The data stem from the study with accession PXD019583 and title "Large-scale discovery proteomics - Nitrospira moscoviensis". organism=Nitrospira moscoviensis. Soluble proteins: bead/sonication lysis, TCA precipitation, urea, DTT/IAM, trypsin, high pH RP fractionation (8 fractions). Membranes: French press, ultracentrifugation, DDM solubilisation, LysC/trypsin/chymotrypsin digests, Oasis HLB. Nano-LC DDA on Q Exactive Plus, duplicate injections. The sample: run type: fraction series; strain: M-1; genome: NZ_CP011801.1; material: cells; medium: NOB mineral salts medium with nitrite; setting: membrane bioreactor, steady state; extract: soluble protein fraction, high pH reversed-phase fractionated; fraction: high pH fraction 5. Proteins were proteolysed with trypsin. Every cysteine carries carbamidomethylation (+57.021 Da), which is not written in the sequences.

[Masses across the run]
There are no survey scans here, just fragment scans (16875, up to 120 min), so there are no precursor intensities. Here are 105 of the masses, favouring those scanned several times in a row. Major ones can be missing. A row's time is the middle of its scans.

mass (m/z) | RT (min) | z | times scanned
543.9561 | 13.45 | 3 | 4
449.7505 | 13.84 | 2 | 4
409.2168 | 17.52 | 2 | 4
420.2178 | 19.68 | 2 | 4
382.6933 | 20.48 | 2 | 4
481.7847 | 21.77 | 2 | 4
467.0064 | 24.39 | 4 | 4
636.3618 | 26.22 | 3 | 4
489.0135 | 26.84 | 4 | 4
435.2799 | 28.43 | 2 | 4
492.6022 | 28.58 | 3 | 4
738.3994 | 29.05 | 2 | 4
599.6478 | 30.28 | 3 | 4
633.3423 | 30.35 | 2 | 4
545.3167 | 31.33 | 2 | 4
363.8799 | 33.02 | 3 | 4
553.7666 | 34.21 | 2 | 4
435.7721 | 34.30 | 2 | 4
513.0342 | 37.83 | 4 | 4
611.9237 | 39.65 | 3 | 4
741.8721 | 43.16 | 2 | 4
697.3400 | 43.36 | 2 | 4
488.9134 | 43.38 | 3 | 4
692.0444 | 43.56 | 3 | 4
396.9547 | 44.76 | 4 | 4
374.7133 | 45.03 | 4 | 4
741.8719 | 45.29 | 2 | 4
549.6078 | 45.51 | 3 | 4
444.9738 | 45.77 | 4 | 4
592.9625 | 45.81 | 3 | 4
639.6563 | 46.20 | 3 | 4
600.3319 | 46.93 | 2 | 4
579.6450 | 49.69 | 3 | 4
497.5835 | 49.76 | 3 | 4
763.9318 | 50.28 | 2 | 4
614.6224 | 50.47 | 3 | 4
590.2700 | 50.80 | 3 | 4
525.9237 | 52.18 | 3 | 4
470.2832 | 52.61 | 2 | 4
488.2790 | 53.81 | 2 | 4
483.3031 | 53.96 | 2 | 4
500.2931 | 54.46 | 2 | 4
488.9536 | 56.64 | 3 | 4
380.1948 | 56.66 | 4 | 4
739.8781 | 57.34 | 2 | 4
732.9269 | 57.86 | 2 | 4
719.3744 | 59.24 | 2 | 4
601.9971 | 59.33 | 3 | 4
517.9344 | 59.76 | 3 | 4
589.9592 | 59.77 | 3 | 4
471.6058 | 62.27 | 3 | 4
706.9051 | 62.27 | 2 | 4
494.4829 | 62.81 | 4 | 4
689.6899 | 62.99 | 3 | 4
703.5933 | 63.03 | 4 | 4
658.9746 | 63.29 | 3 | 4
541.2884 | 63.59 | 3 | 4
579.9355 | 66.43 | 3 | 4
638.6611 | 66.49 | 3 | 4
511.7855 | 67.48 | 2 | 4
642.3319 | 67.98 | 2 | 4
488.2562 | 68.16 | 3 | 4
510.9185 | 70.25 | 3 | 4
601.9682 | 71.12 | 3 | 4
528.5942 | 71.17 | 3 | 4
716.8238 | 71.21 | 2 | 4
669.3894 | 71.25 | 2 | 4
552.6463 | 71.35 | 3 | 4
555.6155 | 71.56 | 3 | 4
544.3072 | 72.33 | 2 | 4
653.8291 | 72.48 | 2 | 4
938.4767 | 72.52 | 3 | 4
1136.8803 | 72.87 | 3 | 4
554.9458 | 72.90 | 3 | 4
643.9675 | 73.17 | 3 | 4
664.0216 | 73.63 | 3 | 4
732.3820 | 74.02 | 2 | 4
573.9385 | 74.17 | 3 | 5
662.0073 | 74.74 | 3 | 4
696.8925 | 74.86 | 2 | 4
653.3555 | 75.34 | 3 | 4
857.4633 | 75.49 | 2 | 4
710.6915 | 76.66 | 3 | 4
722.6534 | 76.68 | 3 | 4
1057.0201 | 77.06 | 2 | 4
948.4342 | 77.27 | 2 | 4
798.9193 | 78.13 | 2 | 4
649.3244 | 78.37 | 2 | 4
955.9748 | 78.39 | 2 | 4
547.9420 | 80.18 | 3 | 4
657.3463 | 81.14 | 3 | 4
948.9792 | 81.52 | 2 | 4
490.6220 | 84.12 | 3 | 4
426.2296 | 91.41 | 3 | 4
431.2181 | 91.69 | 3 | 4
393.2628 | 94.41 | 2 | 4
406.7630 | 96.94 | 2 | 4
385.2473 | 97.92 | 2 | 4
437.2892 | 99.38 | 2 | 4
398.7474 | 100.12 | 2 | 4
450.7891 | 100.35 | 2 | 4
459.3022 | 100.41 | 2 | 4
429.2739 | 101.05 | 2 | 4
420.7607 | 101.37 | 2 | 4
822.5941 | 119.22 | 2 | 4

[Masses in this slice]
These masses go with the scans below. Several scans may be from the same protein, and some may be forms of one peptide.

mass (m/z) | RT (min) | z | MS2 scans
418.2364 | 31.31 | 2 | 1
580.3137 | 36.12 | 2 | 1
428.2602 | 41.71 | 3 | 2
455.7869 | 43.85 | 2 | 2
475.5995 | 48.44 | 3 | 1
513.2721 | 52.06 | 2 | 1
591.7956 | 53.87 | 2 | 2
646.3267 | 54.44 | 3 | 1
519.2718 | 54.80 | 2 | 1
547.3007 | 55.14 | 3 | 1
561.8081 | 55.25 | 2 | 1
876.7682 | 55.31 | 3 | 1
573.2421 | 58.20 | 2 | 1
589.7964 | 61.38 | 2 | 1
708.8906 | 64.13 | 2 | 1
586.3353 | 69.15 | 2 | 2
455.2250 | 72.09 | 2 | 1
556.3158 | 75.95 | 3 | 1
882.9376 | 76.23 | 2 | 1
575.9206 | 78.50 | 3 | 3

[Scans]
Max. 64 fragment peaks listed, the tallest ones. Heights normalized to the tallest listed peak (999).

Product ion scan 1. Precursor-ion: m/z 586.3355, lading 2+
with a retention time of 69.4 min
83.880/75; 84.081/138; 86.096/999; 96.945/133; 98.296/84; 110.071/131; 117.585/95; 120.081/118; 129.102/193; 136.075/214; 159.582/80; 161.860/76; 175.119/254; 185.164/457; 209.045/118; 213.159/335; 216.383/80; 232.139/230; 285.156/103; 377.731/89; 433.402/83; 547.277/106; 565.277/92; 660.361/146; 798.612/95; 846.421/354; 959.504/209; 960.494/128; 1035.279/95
Fragment matches: 175.119 y1 +R | 232.139 y2 +G | 547.277 y5 +SLD | 660.361 y6 +L | 846.421 y8 +GE | 959.504 y9 +L | 213.159 b2 +VL | 185.164 a2 | 86.096 immonium L/I
Best match: VLLGELSLDGR
Estimated probability: 0.99
Competing matches: none

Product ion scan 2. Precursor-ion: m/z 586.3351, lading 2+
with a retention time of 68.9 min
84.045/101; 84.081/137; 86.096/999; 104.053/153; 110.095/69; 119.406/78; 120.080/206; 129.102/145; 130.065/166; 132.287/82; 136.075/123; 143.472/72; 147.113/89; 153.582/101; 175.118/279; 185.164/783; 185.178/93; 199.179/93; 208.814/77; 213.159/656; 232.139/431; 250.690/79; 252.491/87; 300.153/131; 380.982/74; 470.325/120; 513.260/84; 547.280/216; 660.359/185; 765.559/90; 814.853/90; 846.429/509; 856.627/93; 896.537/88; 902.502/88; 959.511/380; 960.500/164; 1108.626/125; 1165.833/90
Same precursor as scan 1 and at about the same time. Shared peaks include scan 1's b2, y1, y2, y5, y6, y8 and y9.
Fragment matches: 175.118 y1 +R | 232.139 y2 +G | 547.280 y5 +SLD | 660.359 y6 +L | 846.429 y8 +GE | 959.511 y9 +L | 213.159 b2 +VL | 185.164 a2 | 300.153 internal LGE | 84.045 immonium E-H2O | 86.096 immonium L/I
Best match: VLLGELSLDGR
Estimated probability: 0.99
Competing matches: none

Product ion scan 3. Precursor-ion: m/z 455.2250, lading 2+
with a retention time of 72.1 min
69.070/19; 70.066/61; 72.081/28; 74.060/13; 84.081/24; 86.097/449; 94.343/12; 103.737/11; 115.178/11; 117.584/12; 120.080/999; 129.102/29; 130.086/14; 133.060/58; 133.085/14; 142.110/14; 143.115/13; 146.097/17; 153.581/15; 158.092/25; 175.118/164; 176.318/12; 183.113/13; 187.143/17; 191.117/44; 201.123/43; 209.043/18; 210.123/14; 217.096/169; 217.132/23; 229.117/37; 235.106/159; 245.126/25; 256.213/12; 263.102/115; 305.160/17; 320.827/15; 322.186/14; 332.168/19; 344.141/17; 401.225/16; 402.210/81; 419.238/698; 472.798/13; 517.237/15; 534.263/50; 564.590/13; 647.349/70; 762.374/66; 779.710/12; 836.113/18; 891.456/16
Fragment matches: 175.118 y1 +R | 322.186 y2 +F | 419.238 y3 +P | 534.263 y4 +D | 647.349 y5 +I | 762.374 y6 +D | 263.102 b2 +FD | 158.092 y1-NH3 | 305.160 y2-NH3 | 401.225 y3-H2O | 402.210 y3-NH3 | 517.237 y4-NH3 | 235.106 a2 | 201.123 internal DI-CO | 217.132 internal PF-CO | 229.117 internal DI | 245.126 internal PF | 344.141 internal DID | 70.066 immonium P | 86.097 immonium L/I | 120.080 immonium F
Best match: FDIDPFR
Estimated probability: 0.99
Competing matches: none

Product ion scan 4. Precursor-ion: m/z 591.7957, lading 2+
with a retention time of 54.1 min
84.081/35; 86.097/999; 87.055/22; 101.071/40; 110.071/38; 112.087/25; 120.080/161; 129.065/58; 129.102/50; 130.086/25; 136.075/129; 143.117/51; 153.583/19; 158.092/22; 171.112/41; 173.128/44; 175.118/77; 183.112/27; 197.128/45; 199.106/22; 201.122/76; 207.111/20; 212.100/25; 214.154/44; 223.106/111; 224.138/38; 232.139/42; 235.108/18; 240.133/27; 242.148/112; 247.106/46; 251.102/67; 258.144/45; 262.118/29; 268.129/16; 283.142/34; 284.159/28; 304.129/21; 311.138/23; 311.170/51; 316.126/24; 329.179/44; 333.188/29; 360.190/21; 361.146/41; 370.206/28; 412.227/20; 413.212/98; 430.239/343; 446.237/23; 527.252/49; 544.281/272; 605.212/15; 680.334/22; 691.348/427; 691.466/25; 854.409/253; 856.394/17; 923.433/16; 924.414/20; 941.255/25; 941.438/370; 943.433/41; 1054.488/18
Fragment matches: 175.118 y1 +R | 232.139 y2 +G | 333.188 y3 +T | 430.239 y4 +P | 544.281 y5 +N | 691.348 y6 +F | 854.409 y7 +Y | 941.438 y8 +S | 129.065 b2 +AG | 242.148 b3 +L | 329.179 b4 +S | 158.092 y1-NH3 | 412.227 y4-H2O | 413.212 y4-NH3 | 527.252 y5-NH3 | 923.433 y8-H2O | 924.414 y8-NH3 | 224.138 b3-H2O | 311.170 b4-H2O | 101.071 a2 | 214.154 a3 | 143.117 internal GL-CO | 171.112 internal GL | 173.128 internal LS-CO | 183.112 internal LS-H2O | 199.106 internal PT | 201.122 internal LS | 212.100 internal NP | 223.106 internal SY-CO | 240.133 internal GLS-H2O | 251.102 internal SY | 258.144 internal GLS | 262.118 internal FN | 283.142 internal YF-CO | 311.138 internal YF | 86.097 immonium L/I | 87.055 immonium N | 112.087 immonium R-NH3 | 120.080 immonium F | 136.075 immonium Y
Best match: AGLSYFNPTGR
Estimated probability: 0.99
Competing matches: none

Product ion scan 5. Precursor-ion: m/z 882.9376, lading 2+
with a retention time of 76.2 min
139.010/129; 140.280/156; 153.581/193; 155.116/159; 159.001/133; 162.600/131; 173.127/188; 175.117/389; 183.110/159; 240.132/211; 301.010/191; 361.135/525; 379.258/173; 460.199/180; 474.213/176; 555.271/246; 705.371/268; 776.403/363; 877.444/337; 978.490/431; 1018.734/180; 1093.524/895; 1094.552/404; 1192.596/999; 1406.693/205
Fragment matches: 175.117 y1 +R | 705.371 y6 | 776.403 y7 +A | 877.444 y8 +T | 978.490 y9 +T | 1093.524 y10 +D | 1192.596 y11 +V | 1406.693 y13 +DV | 474.213 b5 | 183.110 b2-H2O | 240.132 b3-H2O | 555.271 b6-H2O | 173.127 a2 | 361.135 internal SGTD
Best match: LSGTDVVDTTATMALNR
Estimated probability: 0.99
Competing matches: none

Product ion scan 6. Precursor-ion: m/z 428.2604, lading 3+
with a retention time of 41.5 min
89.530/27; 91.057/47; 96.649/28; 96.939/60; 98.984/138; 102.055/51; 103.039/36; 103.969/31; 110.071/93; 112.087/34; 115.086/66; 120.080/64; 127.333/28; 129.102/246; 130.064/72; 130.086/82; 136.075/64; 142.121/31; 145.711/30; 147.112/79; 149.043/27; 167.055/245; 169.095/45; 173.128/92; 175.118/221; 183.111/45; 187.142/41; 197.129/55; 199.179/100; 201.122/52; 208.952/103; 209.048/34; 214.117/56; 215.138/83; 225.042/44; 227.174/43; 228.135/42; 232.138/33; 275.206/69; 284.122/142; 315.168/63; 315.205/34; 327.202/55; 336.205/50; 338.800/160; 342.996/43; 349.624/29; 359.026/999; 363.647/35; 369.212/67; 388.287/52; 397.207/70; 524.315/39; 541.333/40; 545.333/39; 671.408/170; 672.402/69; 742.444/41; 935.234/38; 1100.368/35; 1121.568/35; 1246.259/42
Fragment matches: 147.112 y1 +K | 275.206 y2 +K | 388.287 y3 +I | 671.408 y6 +PAD | 336.205 y6++ | 742.444 y7 +A | 215.138 b2 +IT | 541.333 b5 +VNL | 129.102 y1-H2O | 130.086 y1-NH3 | 327.202 y6-H2O++ | 197.129 b2-H2O | 187.142 a2
Best match: ITVNLAPADIKK
Estimated probability: 0.99
Competing matches: none

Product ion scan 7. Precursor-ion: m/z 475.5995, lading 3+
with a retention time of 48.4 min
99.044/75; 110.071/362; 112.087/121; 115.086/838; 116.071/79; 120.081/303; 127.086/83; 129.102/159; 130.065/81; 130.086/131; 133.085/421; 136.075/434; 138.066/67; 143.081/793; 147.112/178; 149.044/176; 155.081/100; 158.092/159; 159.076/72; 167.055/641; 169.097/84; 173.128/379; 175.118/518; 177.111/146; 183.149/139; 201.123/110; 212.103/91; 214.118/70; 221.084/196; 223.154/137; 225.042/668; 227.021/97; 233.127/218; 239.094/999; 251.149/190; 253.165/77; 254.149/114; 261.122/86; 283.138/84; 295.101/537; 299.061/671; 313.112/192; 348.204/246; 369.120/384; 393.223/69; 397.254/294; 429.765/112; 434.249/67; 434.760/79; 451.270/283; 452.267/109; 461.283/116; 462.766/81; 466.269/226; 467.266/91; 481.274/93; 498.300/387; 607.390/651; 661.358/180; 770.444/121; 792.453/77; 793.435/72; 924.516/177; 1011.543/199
Fragment matches: 147.112 y1 +K | 397.254 y3 +HI | 607.390 y5 +PI | 770.444 y6 +Y | 434.249 y7++ +P | 924.516 y8 +G | 462.766 y8++ | 1011.543 y9 +S | 143.081 b2 +AA | 214.118 b3 +A | 129.102 y1-H2O | 130.086 y1-NH3 | 283.138 b4-H2O | 115.086 a2 | 348.204 internal PIH | 461.283 internal PIHI | 110.071 immonium H | 136.075 immonium Y
Best match: AAASLSGPYPIHIK
Estimated probability: 0.99
Competing matches: none

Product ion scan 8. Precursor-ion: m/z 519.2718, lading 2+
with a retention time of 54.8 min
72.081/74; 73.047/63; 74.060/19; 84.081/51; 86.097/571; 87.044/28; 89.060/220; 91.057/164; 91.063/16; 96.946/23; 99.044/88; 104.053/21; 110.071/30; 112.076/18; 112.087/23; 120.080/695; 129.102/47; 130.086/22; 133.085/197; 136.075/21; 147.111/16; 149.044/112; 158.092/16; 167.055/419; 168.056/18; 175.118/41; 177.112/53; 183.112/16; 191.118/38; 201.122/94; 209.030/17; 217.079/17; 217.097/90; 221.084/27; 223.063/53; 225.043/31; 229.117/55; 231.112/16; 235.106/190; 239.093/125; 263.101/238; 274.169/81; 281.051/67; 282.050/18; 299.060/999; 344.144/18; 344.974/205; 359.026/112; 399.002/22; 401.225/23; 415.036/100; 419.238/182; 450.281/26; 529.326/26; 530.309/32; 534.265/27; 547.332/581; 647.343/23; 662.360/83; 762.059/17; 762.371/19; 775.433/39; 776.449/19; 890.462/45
Compared with scan 3, the neutral mass is about 128.09 Da heavier. Shared peaks include that scan's b2. Shifted by that mass: scan 3's y2 to 450.281 (y3 here), y3 to 547.332 (y4 here), y4 to 662.360 (y5 here), y5 to 775.433 (y6 here), y6 to 890.462 (y7 here).
Fragment matches: 147.111 y1 +K | 450.281 y3 +FR | 547.332 y4 +P | 274.169 y4++ | 662.360 y5 +D | 775.433 y6 +I | 890.462 y7 +D | 263.101 b2 +FD | 129.102 y1-H2O | 130.086 y1-NH3 | 530.309 y4-NH3 | 235.106 a2 | 344.144 internal DID | 401.225 internal PFR | 84.081 immonium K-NH3 | 86.097 immonium L/I | 112.087 immonium R-NH3 | 120.080 immonium F
Best match: FDIDPFRK
Estimated probability: 0.99
Competing matches: none

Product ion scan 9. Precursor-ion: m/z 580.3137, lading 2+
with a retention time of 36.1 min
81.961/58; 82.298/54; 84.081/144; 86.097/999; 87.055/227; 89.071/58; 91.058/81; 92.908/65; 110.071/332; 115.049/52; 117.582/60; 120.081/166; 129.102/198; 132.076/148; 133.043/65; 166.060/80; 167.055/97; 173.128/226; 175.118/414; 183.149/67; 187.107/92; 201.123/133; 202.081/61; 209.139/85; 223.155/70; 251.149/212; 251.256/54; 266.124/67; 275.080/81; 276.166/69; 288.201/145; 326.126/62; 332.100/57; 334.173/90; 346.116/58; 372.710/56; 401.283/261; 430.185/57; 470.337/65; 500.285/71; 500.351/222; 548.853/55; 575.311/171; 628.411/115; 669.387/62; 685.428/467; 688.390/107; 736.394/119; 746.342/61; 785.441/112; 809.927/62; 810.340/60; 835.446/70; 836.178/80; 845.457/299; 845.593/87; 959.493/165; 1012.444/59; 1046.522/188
Fragment matches: 175.118 y1 +R | 288.201 y2 +L | 401.283 y3 +L | 500.351 y4 +V | 628.411 y5 +Q | 685.428 y6 +G | 845.457 y7 +C | 959.493 y8 +N | 1046.522 y9 +S | 201.123 b2 +LS | 173.128 a2 | 202.081 internal SN | 275.080 internal NC | 332.100 internal NCG | 346.116 internal CGQ | 86.097 immonium L/I | 87.055 immonium N | 133.043 immonium C(cam)
Best match: LSNCGQVLLR
Estimated probability: 0.99
Competing matches: none

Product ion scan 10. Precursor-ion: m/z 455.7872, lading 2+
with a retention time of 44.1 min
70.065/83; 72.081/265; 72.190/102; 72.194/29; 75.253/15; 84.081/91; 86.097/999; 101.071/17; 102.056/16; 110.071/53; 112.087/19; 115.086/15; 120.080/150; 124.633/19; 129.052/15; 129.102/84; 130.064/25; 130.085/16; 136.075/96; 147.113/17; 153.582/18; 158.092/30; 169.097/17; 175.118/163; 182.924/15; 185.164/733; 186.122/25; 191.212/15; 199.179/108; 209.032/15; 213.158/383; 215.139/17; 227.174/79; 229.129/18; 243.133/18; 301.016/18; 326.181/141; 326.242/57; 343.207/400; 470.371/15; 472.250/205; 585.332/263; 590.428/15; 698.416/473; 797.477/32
Fragment matches: 175.118 y1 +R | 343.207 y3 +PA | 472.250 y4 +E | 585.332 y5 +L | 698.416 y6 +L | 797.477 y7 +V | 213.158 b2 +LV | 326.242 b3 +L | 158.092 y1-NH3 | 229.129 y2-NH3 | 326.181 y3-NH3 | 185.164 a2 | 169.097 internal PA | 199.179 internal LL-CO | 215.139 internal LE-CO | 227.174 internal LL | 243.133 internal LE | 70.065 immonium P | 72.081 immonium V | 86.097 immonium L/I | 102.056 immonium E | 112.087 immonium R-NH3
Best match: LVLLEPAR
Estimated probability: 0.99
Competing matches: none

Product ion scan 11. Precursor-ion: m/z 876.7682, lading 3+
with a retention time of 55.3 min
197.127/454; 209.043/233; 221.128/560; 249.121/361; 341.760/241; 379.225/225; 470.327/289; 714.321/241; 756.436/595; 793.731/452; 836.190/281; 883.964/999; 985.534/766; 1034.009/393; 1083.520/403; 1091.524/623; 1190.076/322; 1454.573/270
Fragment matches: 756.436 y7 | 985.534 y10 +GTA | 883.964 y16++ | 1091.524 y20++ | 249.121 b2 +FT | 1034.009 b19++ | 1083.520 y11-NH3 | 221.128 a2 | 197.127 internal PV
Best match: FTPVN[Deamidated]GQDHRLPYDGTAPVGTQVR via the M+2 peak
Estimated probability: 0.90
Competing matches: none

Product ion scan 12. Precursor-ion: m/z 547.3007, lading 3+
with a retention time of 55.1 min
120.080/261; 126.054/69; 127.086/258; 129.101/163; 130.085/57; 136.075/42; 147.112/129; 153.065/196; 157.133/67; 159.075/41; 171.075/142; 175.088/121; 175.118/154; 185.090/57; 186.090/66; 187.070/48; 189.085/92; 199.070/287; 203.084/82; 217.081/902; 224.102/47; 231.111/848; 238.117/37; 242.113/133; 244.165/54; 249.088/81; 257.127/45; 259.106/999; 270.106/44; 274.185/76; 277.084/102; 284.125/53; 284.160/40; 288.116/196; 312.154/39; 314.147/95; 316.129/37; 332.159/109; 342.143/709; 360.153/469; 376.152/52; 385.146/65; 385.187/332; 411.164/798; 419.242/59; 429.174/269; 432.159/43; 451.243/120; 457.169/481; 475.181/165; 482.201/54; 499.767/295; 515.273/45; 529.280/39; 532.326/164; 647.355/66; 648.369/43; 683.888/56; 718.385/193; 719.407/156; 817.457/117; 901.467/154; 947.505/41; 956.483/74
Fragment matches: 175.118 y1 +R | 274.185 y2 +V | 648.369 y11++ | 683.888 y12++ +A | 719.407 y13++ +A | 203.084 b2 +AM | 175.088 a2
Best match: AMAAQALRVPIDEVR
Estimated probability: 0.90
Competing matches: none
Another precursor seems to contribute: M[Oxidation]EVADILMR, 2+, precursor 547.27. Ions: 277.084 b2 | 376.152 b3 | 419.242 y3 | 532.326 y4 | 718.385 y6 | 817.457 y7

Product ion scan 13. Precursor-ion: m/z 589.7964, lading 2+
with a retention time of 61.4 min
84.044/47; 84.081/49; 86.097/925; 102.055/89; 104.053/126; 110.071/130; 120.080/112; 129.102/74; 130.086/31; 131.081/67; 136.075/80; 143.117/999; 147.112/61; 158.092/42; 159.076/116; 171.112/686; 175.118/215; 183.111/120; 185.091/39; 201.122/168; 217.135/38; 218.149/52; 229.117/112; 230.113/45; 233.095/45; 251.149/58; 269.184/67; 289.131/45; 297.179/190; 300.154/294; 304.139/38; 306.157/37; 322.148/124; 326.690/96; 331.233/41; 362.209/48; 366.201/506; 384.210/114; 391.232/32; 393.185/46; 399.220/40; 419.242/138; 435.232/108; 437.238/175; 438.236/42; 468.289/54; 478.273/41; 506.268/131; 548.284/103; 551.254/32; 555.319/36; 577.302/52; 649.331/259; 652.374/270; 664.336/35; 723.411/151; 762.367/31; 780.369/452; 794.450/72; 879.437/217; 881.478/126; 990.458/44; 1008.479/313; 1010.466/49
Fragment matches: 175.118 y1 +R | 306.157 y2 +M | 419.242 y3 +L | 548.284 y4 +E | 649.331 y5 +T | 780.369 y6 +M | 879.437 y7 +V | 1008.479 y8 +E | 171.112 b2 +AV | 300.154 b3 +E | 399.220 b4 +V | 158.092 y1-NH3 | 289.131 y2-NH3 | 143.117 a2 | 201.122 internal VE-CO | 229.117 internal VE | 233.095 internal MT | 84.044 immonium E-H2O | 86.097 immonium L/I | 102.055 immonium E | 104.053 immonium M
Best match: AVEVMTELMR
Estimated probability: 0.99
Competing matches: none

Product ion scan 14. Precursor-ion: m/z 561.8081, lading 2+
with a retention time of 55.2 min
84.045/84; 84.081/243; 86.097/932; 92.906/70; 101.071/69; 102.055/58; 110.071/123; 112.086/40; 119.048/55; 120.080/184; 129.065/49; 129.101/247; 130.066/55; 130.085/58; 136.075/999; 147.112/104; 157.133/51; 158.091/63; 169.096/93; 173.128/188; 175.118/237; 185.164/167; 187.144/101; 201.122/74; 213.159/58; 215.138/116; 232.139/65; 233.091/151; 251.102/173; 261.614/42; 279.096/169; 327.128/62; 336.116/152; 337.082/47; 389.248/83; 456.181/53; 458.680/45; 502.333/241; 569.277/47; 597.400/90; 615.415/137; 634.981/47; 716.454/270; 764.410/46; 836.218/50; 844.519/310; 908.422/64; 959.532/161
Fragment matches: 175.118 y1 +R | 389.248 y3 +LT | 502.333 y4 +L | 615.415 y5 +I | 844.519 y8 +GAT | 279.096 b2 +YD | 336.116 b3 +G | 158.091 y1-NH3 | 597.400 y5-H2O | 251.102 a2 | 101.071 internal GA-CO | 129.065 internal GA | 187.144 internal TI-CO | 215.138 internal TI | 86.097 immonium L/I | 112.086 immonium R-NH3 | 136.075 immonium Y
Best match: YDGATILLTR
Estimated probability: 0.99
Competing matches: none

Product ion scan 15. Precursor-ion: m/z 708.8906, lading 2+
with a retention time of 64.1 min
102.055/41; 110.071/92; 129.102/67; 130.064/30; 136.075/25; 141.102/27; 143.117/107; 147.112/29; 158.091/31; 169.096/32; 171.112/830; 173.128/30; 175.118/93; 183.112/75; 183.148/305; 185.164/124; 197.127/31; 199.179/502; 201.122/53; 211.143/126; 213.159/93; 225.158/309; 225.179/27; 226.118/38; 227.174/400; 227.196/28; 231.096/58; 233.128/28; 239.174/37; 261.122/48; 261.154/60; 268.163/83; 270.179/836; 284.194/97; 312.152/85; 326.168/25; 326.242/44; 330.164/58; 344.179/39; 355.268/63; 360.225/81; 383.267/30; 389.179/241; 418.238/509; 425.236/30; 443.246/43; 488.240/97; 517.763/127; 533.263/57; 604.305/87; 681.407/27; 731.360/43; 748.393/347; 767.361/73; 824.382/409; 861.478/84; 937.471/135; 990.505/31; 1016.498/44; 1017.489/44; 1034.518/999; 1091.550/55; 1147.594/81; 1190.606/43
Fragment matches: 175.118 y1 +R | 418.238 y4 +GVS | 533.263 y5 +D | 604.305 y6 +A | 767.361 y7 +Y | 824.382 y8 +G | 937.471 y9 +I | 1034.518 y10 +P | 517.763 y10++ | 1147.594 y11 +L | 171.112 b2 +VA | 270.179 b3 +V | 383.267 b4 +L | 158.091 y1-NH3 | 1016.498 y10-H2O | 1017.489 y10-NH3 | 143.117 a2 | 355.268 a4 | 183.148 internal LP-CO | 185.164 internal VL-CO | 211.143 internal LP | 213.159 internal VL | 268.163 internal PIG | 284.194 internal AVL | 136.075 immonium Y
Best match: VAVLPIGYADGVSR
Estimated probability: 0.99
Competing matches: none

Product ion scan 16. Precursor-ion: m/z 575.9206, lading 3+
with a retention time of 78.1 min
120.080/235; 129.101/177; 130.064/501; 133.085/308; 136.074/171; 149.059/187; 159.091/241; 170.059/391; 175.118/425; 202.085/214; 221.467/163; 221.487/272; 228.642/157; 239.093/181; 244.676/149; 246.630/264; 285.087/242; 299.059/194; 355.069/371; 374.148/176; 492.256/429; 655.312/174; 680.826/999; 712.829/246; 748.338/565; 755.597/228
Fragment matches: none
Best match: not identified

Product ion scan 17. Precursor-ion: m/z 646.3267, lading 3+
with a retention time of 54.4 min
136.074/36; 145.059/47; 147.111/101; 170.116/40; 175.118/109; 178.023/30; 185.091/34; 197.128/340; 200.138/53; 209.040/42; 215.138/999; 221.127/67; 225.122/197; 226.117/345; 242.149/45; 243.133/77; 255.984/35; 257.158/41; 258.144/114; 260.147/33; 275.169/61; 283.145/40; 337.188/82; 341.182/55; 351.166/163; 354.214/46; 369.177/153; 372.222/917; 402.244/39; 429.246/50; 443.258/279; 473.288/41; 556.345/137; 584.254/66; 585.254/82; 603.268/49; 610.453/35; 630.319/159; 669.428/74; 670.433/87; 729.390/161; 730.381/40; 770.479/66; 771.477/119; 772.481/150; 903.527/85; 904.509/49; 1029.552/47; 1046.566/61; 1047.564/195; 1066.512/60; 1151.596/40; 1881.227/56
Fragment matches: 175.118 y1 +R | 402.244 y3 +LN | 473.288 y4 +A | 630.319 b6 | 729.390 b7 +V
Best match: RLSGTDVVDTTATM[Oxidation]ALNR
Estimated probability: 0.90
Competing matches: none

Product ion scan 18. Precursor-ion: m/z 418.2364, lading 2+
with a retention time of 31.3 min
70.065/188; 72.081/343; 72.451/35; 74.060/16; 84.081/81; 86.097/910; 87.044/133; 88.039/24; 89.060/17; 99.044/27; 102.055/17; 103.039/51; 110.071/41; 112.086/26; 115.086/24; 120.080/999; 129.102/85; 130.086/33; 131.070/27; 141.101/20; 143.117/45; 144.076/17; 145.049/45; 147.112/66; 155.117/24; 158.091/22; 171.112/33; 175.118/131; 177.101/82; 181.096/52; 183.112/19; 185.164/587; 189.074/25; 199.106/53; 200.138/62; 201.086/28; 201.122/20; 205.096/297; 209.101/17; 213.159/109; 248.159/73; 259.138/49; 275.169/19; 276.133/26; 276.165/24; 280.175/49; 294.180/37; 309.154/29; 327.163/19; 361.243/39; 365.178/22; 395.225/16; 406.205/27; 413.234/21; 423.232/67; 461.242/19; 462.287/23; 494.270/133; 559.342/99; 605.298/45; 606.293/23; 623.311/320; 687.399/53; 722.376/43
Fragment matches: 175.118 y1 +R | 276.165 y2 +T | 423.232 y3 +F | 494.270 y4 +A | 623.311 y5 +E | 722.376 y6 +V | 213.159 b2 +LV | 413.234 b4 +EA | 158.091 y1-NH3 | 259.138 y2-NH3 | 406.205 y3-NH3 | 605.298 y5-H2O | 395.225 b4-H2O | 185.164 a2 | 201.086 internal EA | 72.081 immonium V | 74.060 immonium T | 86.097 immonium L/I | 102.055 immonium E | 112.086 immonium R-NH3 | 120.080 immonium F
Best match: LVEAFTR
Estimated probability: 0.99
Competing matches: none
Another precursor seems to contribute: FGAPTITK, 2+, precursor 417.74. Ions: 147.112 y1 | 205.096 b2 | 248.159 y2 | 276.133 b3 | 361.243 y3 | 462.287 y4 | 559.342 y5 | 687.399 y7

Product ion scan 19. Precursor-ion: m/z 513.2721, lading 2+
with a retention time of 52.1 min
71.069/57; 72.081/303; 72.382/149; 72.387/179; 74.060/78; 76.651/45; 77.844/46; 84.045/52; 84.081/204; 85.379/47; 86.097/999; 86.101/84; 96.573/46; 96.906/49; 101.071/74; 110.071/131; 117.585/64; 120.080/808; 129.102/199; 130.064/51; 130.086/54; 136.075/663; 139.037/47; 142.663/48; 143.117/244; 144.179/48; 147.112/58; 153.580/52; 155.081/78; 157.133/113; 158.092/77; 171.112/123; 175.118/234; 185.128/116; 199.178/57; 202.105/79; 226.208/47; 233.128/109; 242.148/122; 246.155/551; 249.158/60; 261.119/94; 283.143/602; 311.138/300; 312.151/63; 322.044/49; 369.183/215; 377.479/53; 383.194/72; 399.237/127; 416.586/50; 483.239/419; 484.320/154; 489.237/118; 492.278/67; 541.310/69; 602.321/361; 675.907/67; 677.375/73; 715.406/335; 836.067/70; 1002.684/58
Fragment matches: 175.118 y1 +R | 246.155 y2 +A | 489.237 y4 +QD | 602.321 y5 +L | 715.406 y6 +I | 311.138 b2 +FY | 158.092 y1-NH3 | 283.143 a2 | 242.148 internal LQ | 84.045 immonium Q-NH3 | 86.097 immonium L/I | 101.071 immonium Q | 120.080 immonium F | 136.075 immonium Y
Best match: FYILQDAR
Estimated probability: 0.99
Competing matches: none

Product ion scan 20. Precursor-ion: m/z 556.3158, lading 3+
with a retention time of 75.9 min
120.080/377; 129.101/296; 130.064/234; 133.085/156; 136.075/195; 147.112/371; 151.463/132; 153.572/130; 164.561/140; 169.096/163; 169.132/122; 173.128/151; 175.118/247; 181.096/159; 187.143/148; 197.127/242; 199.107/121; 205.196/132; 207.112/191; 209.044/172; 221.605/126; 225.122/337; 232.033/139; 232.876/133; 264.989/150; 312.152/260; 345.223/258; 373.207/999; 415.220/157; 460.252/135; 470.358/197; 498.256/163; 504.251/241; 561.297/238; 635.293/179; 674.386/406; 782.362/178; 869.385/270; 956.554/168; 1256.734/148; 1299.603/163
Fragment matches: 175.118 y1 +R | 345.223 y3 +VA | 460.252 y4 +D | 561.297 y5 +T | 674.386 y6 +L | 197.127 b2-H2O | 187.143 a2
Best match: LTPVVSDPALLTDVAR
Estimated probability: 0.90
Competing matches: none

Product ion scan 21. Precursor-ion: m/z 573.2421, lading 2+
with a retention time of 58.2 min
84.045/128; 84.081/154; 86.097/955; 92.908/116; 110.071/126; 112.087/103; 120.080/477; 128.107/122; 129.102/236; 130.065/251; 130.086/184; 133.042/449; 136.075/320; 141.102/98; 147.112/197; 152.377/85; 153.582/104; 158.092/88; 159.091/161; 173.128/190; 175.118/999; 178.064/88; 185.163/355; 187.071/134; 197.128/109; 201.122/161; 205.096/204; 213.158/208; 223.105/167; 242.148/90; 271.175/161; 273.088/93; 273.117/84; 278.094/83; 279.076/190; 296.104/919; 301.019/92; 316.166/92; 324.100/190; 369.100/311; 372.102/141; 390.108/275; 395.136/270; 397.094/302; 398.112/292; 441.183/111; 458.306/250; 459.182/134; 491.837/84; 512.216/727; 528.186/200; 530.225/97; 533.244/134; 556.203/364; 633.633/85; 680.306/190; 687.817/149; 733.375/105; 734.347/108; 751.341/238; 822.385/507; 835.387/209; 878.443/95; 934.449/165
Fragment matches: 175.118 y1 +R | 533.244 y4 +GWD | 680.306 y5 +F | 751.341 y6 +A | 822.385 y7 +A | 324.100 b2 +CY | 395.136 b3 +A | 158.092 y1-NH3 | 273.117 y2-NH3 | 133.042 a1 | 296.104 a2 | 112.087 immonium R-NH3 | 120.080 immonium F | 136.075 immonium Y | 159.091 immonium W
Best match: CYAAFGWDR
Estimated probability: 0.99
Competing matches: none

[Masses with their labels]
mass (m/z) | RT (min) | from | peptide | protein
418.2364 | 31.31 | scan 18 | LVEAFTR | argH
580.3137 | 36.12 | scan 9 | LSNCGQVLLR | alr
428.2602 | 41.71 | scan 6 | ITVNLAPADIKK | AAA+ ATPase domain-containing protein (A0A0K2GCH9)
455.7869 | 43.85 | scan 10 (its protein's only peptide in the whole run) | LVLLEPAR | mrdA (rests on one peptide)
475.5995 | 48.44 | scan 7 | AAASLSGPYPIHIK | alr
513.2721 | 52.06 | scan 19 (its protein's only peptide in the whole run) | FYILQDAR | Aminopyrimidine aminohydrolase (A0A0K2GAA8) (rests on one peptide)
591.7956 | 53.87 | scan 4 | AGLSYFNPTGR | Uncharacterized protein (A0A0K2GFL3)
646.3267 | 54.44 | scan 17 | RLSGTDVVDTTATM[Oxidation]ALNR | rpmI
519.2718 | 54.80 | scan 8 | FDIDPFRK | leuD
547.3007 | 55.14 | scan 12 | AMAAQALRVPIDEVR | Uncharacterized protein (A0A0K2GFL3)
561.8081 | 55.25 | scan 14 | YDGATILLTR | leuD
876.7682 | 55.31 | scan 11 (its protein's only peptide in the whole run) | FTPVN[Deamidated]GQDHRLPYDGTAPVGTQVR via the M+2 peak | Putative 2,5-diketo-D-gluconic acid reductase (A0A0K2GC65) (rests on one peptide)
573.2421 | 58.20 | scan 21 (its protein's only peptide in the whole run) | CYAAFGWDR | Putative 2,5-diketo-D-gluconic acid reductase (A0A0K2GC65) (rests on one peptide)
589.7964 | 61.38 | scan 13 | AVEVMTELMR | argH
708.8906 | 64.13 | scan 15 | VAVLPIGYADGVSR | alr
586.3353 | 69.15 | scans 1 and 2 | VLLGELSLDGR | AAA+ ATPase domain-containing protein (A0A0K2GCH9)
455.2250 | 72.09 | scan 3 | FDIDPFR | leuD
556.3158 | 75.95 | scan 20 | LTPVVSDPALLTDVAR | alr
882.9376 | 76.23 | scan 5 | LSGTDVVDTTATMALNR | rpmI
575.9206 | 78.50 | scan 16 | unlabelled | -

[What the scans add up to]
- Scans 1, 2 and 6: 2 peptides of AAA+ ATPase domain-containing protein (NITMOv2_2237, A0A0K2GCH9). These scans cover residues 64-75 and 104-114 of its 509 residues.
- Scans 3, 8 and 14: 3 peptides of 3-isopropylmalate dehydratase small subunit (leuD, A0A0K2GJQ3). These scans cover residues 65-74 and 159-166 of its 205 residues.
- Scans 4 and 12: 2 peptides of Uncharacterized protein (NITMOv2_3356, A0A0K2GFL3). These scans cover residues 122-136 and 309-319 of its 593 residues.
- Scans 5 and 17: 2 peptides of Large ribosomal subunit protein bL35 (rpmI, A0A0K2G751). These scans cover residues 42-59 of its 64 residues.
- Scans 7, 9, 15 and 20: 4 peptides of Alanine racemase (alr, A0A0K2GBC5). These scans cover residues 103-132, 280-293 and 295-304 of its 386 residues.
- Scans 11 and 21: 2 peptides of Putative 2,5-diketo-D-gluconic acid reductase (NITMOv2_2022, A0A0K2GC65). These scans cover residues 77-100 and 180-188 of its 279 residues.
- Scans 13 and 18: 2 peptides of Argininosuccinate lyase (argH, A0A0K2G7A4). These scans cover residues 28-34 and 350-359 of its 469 residues.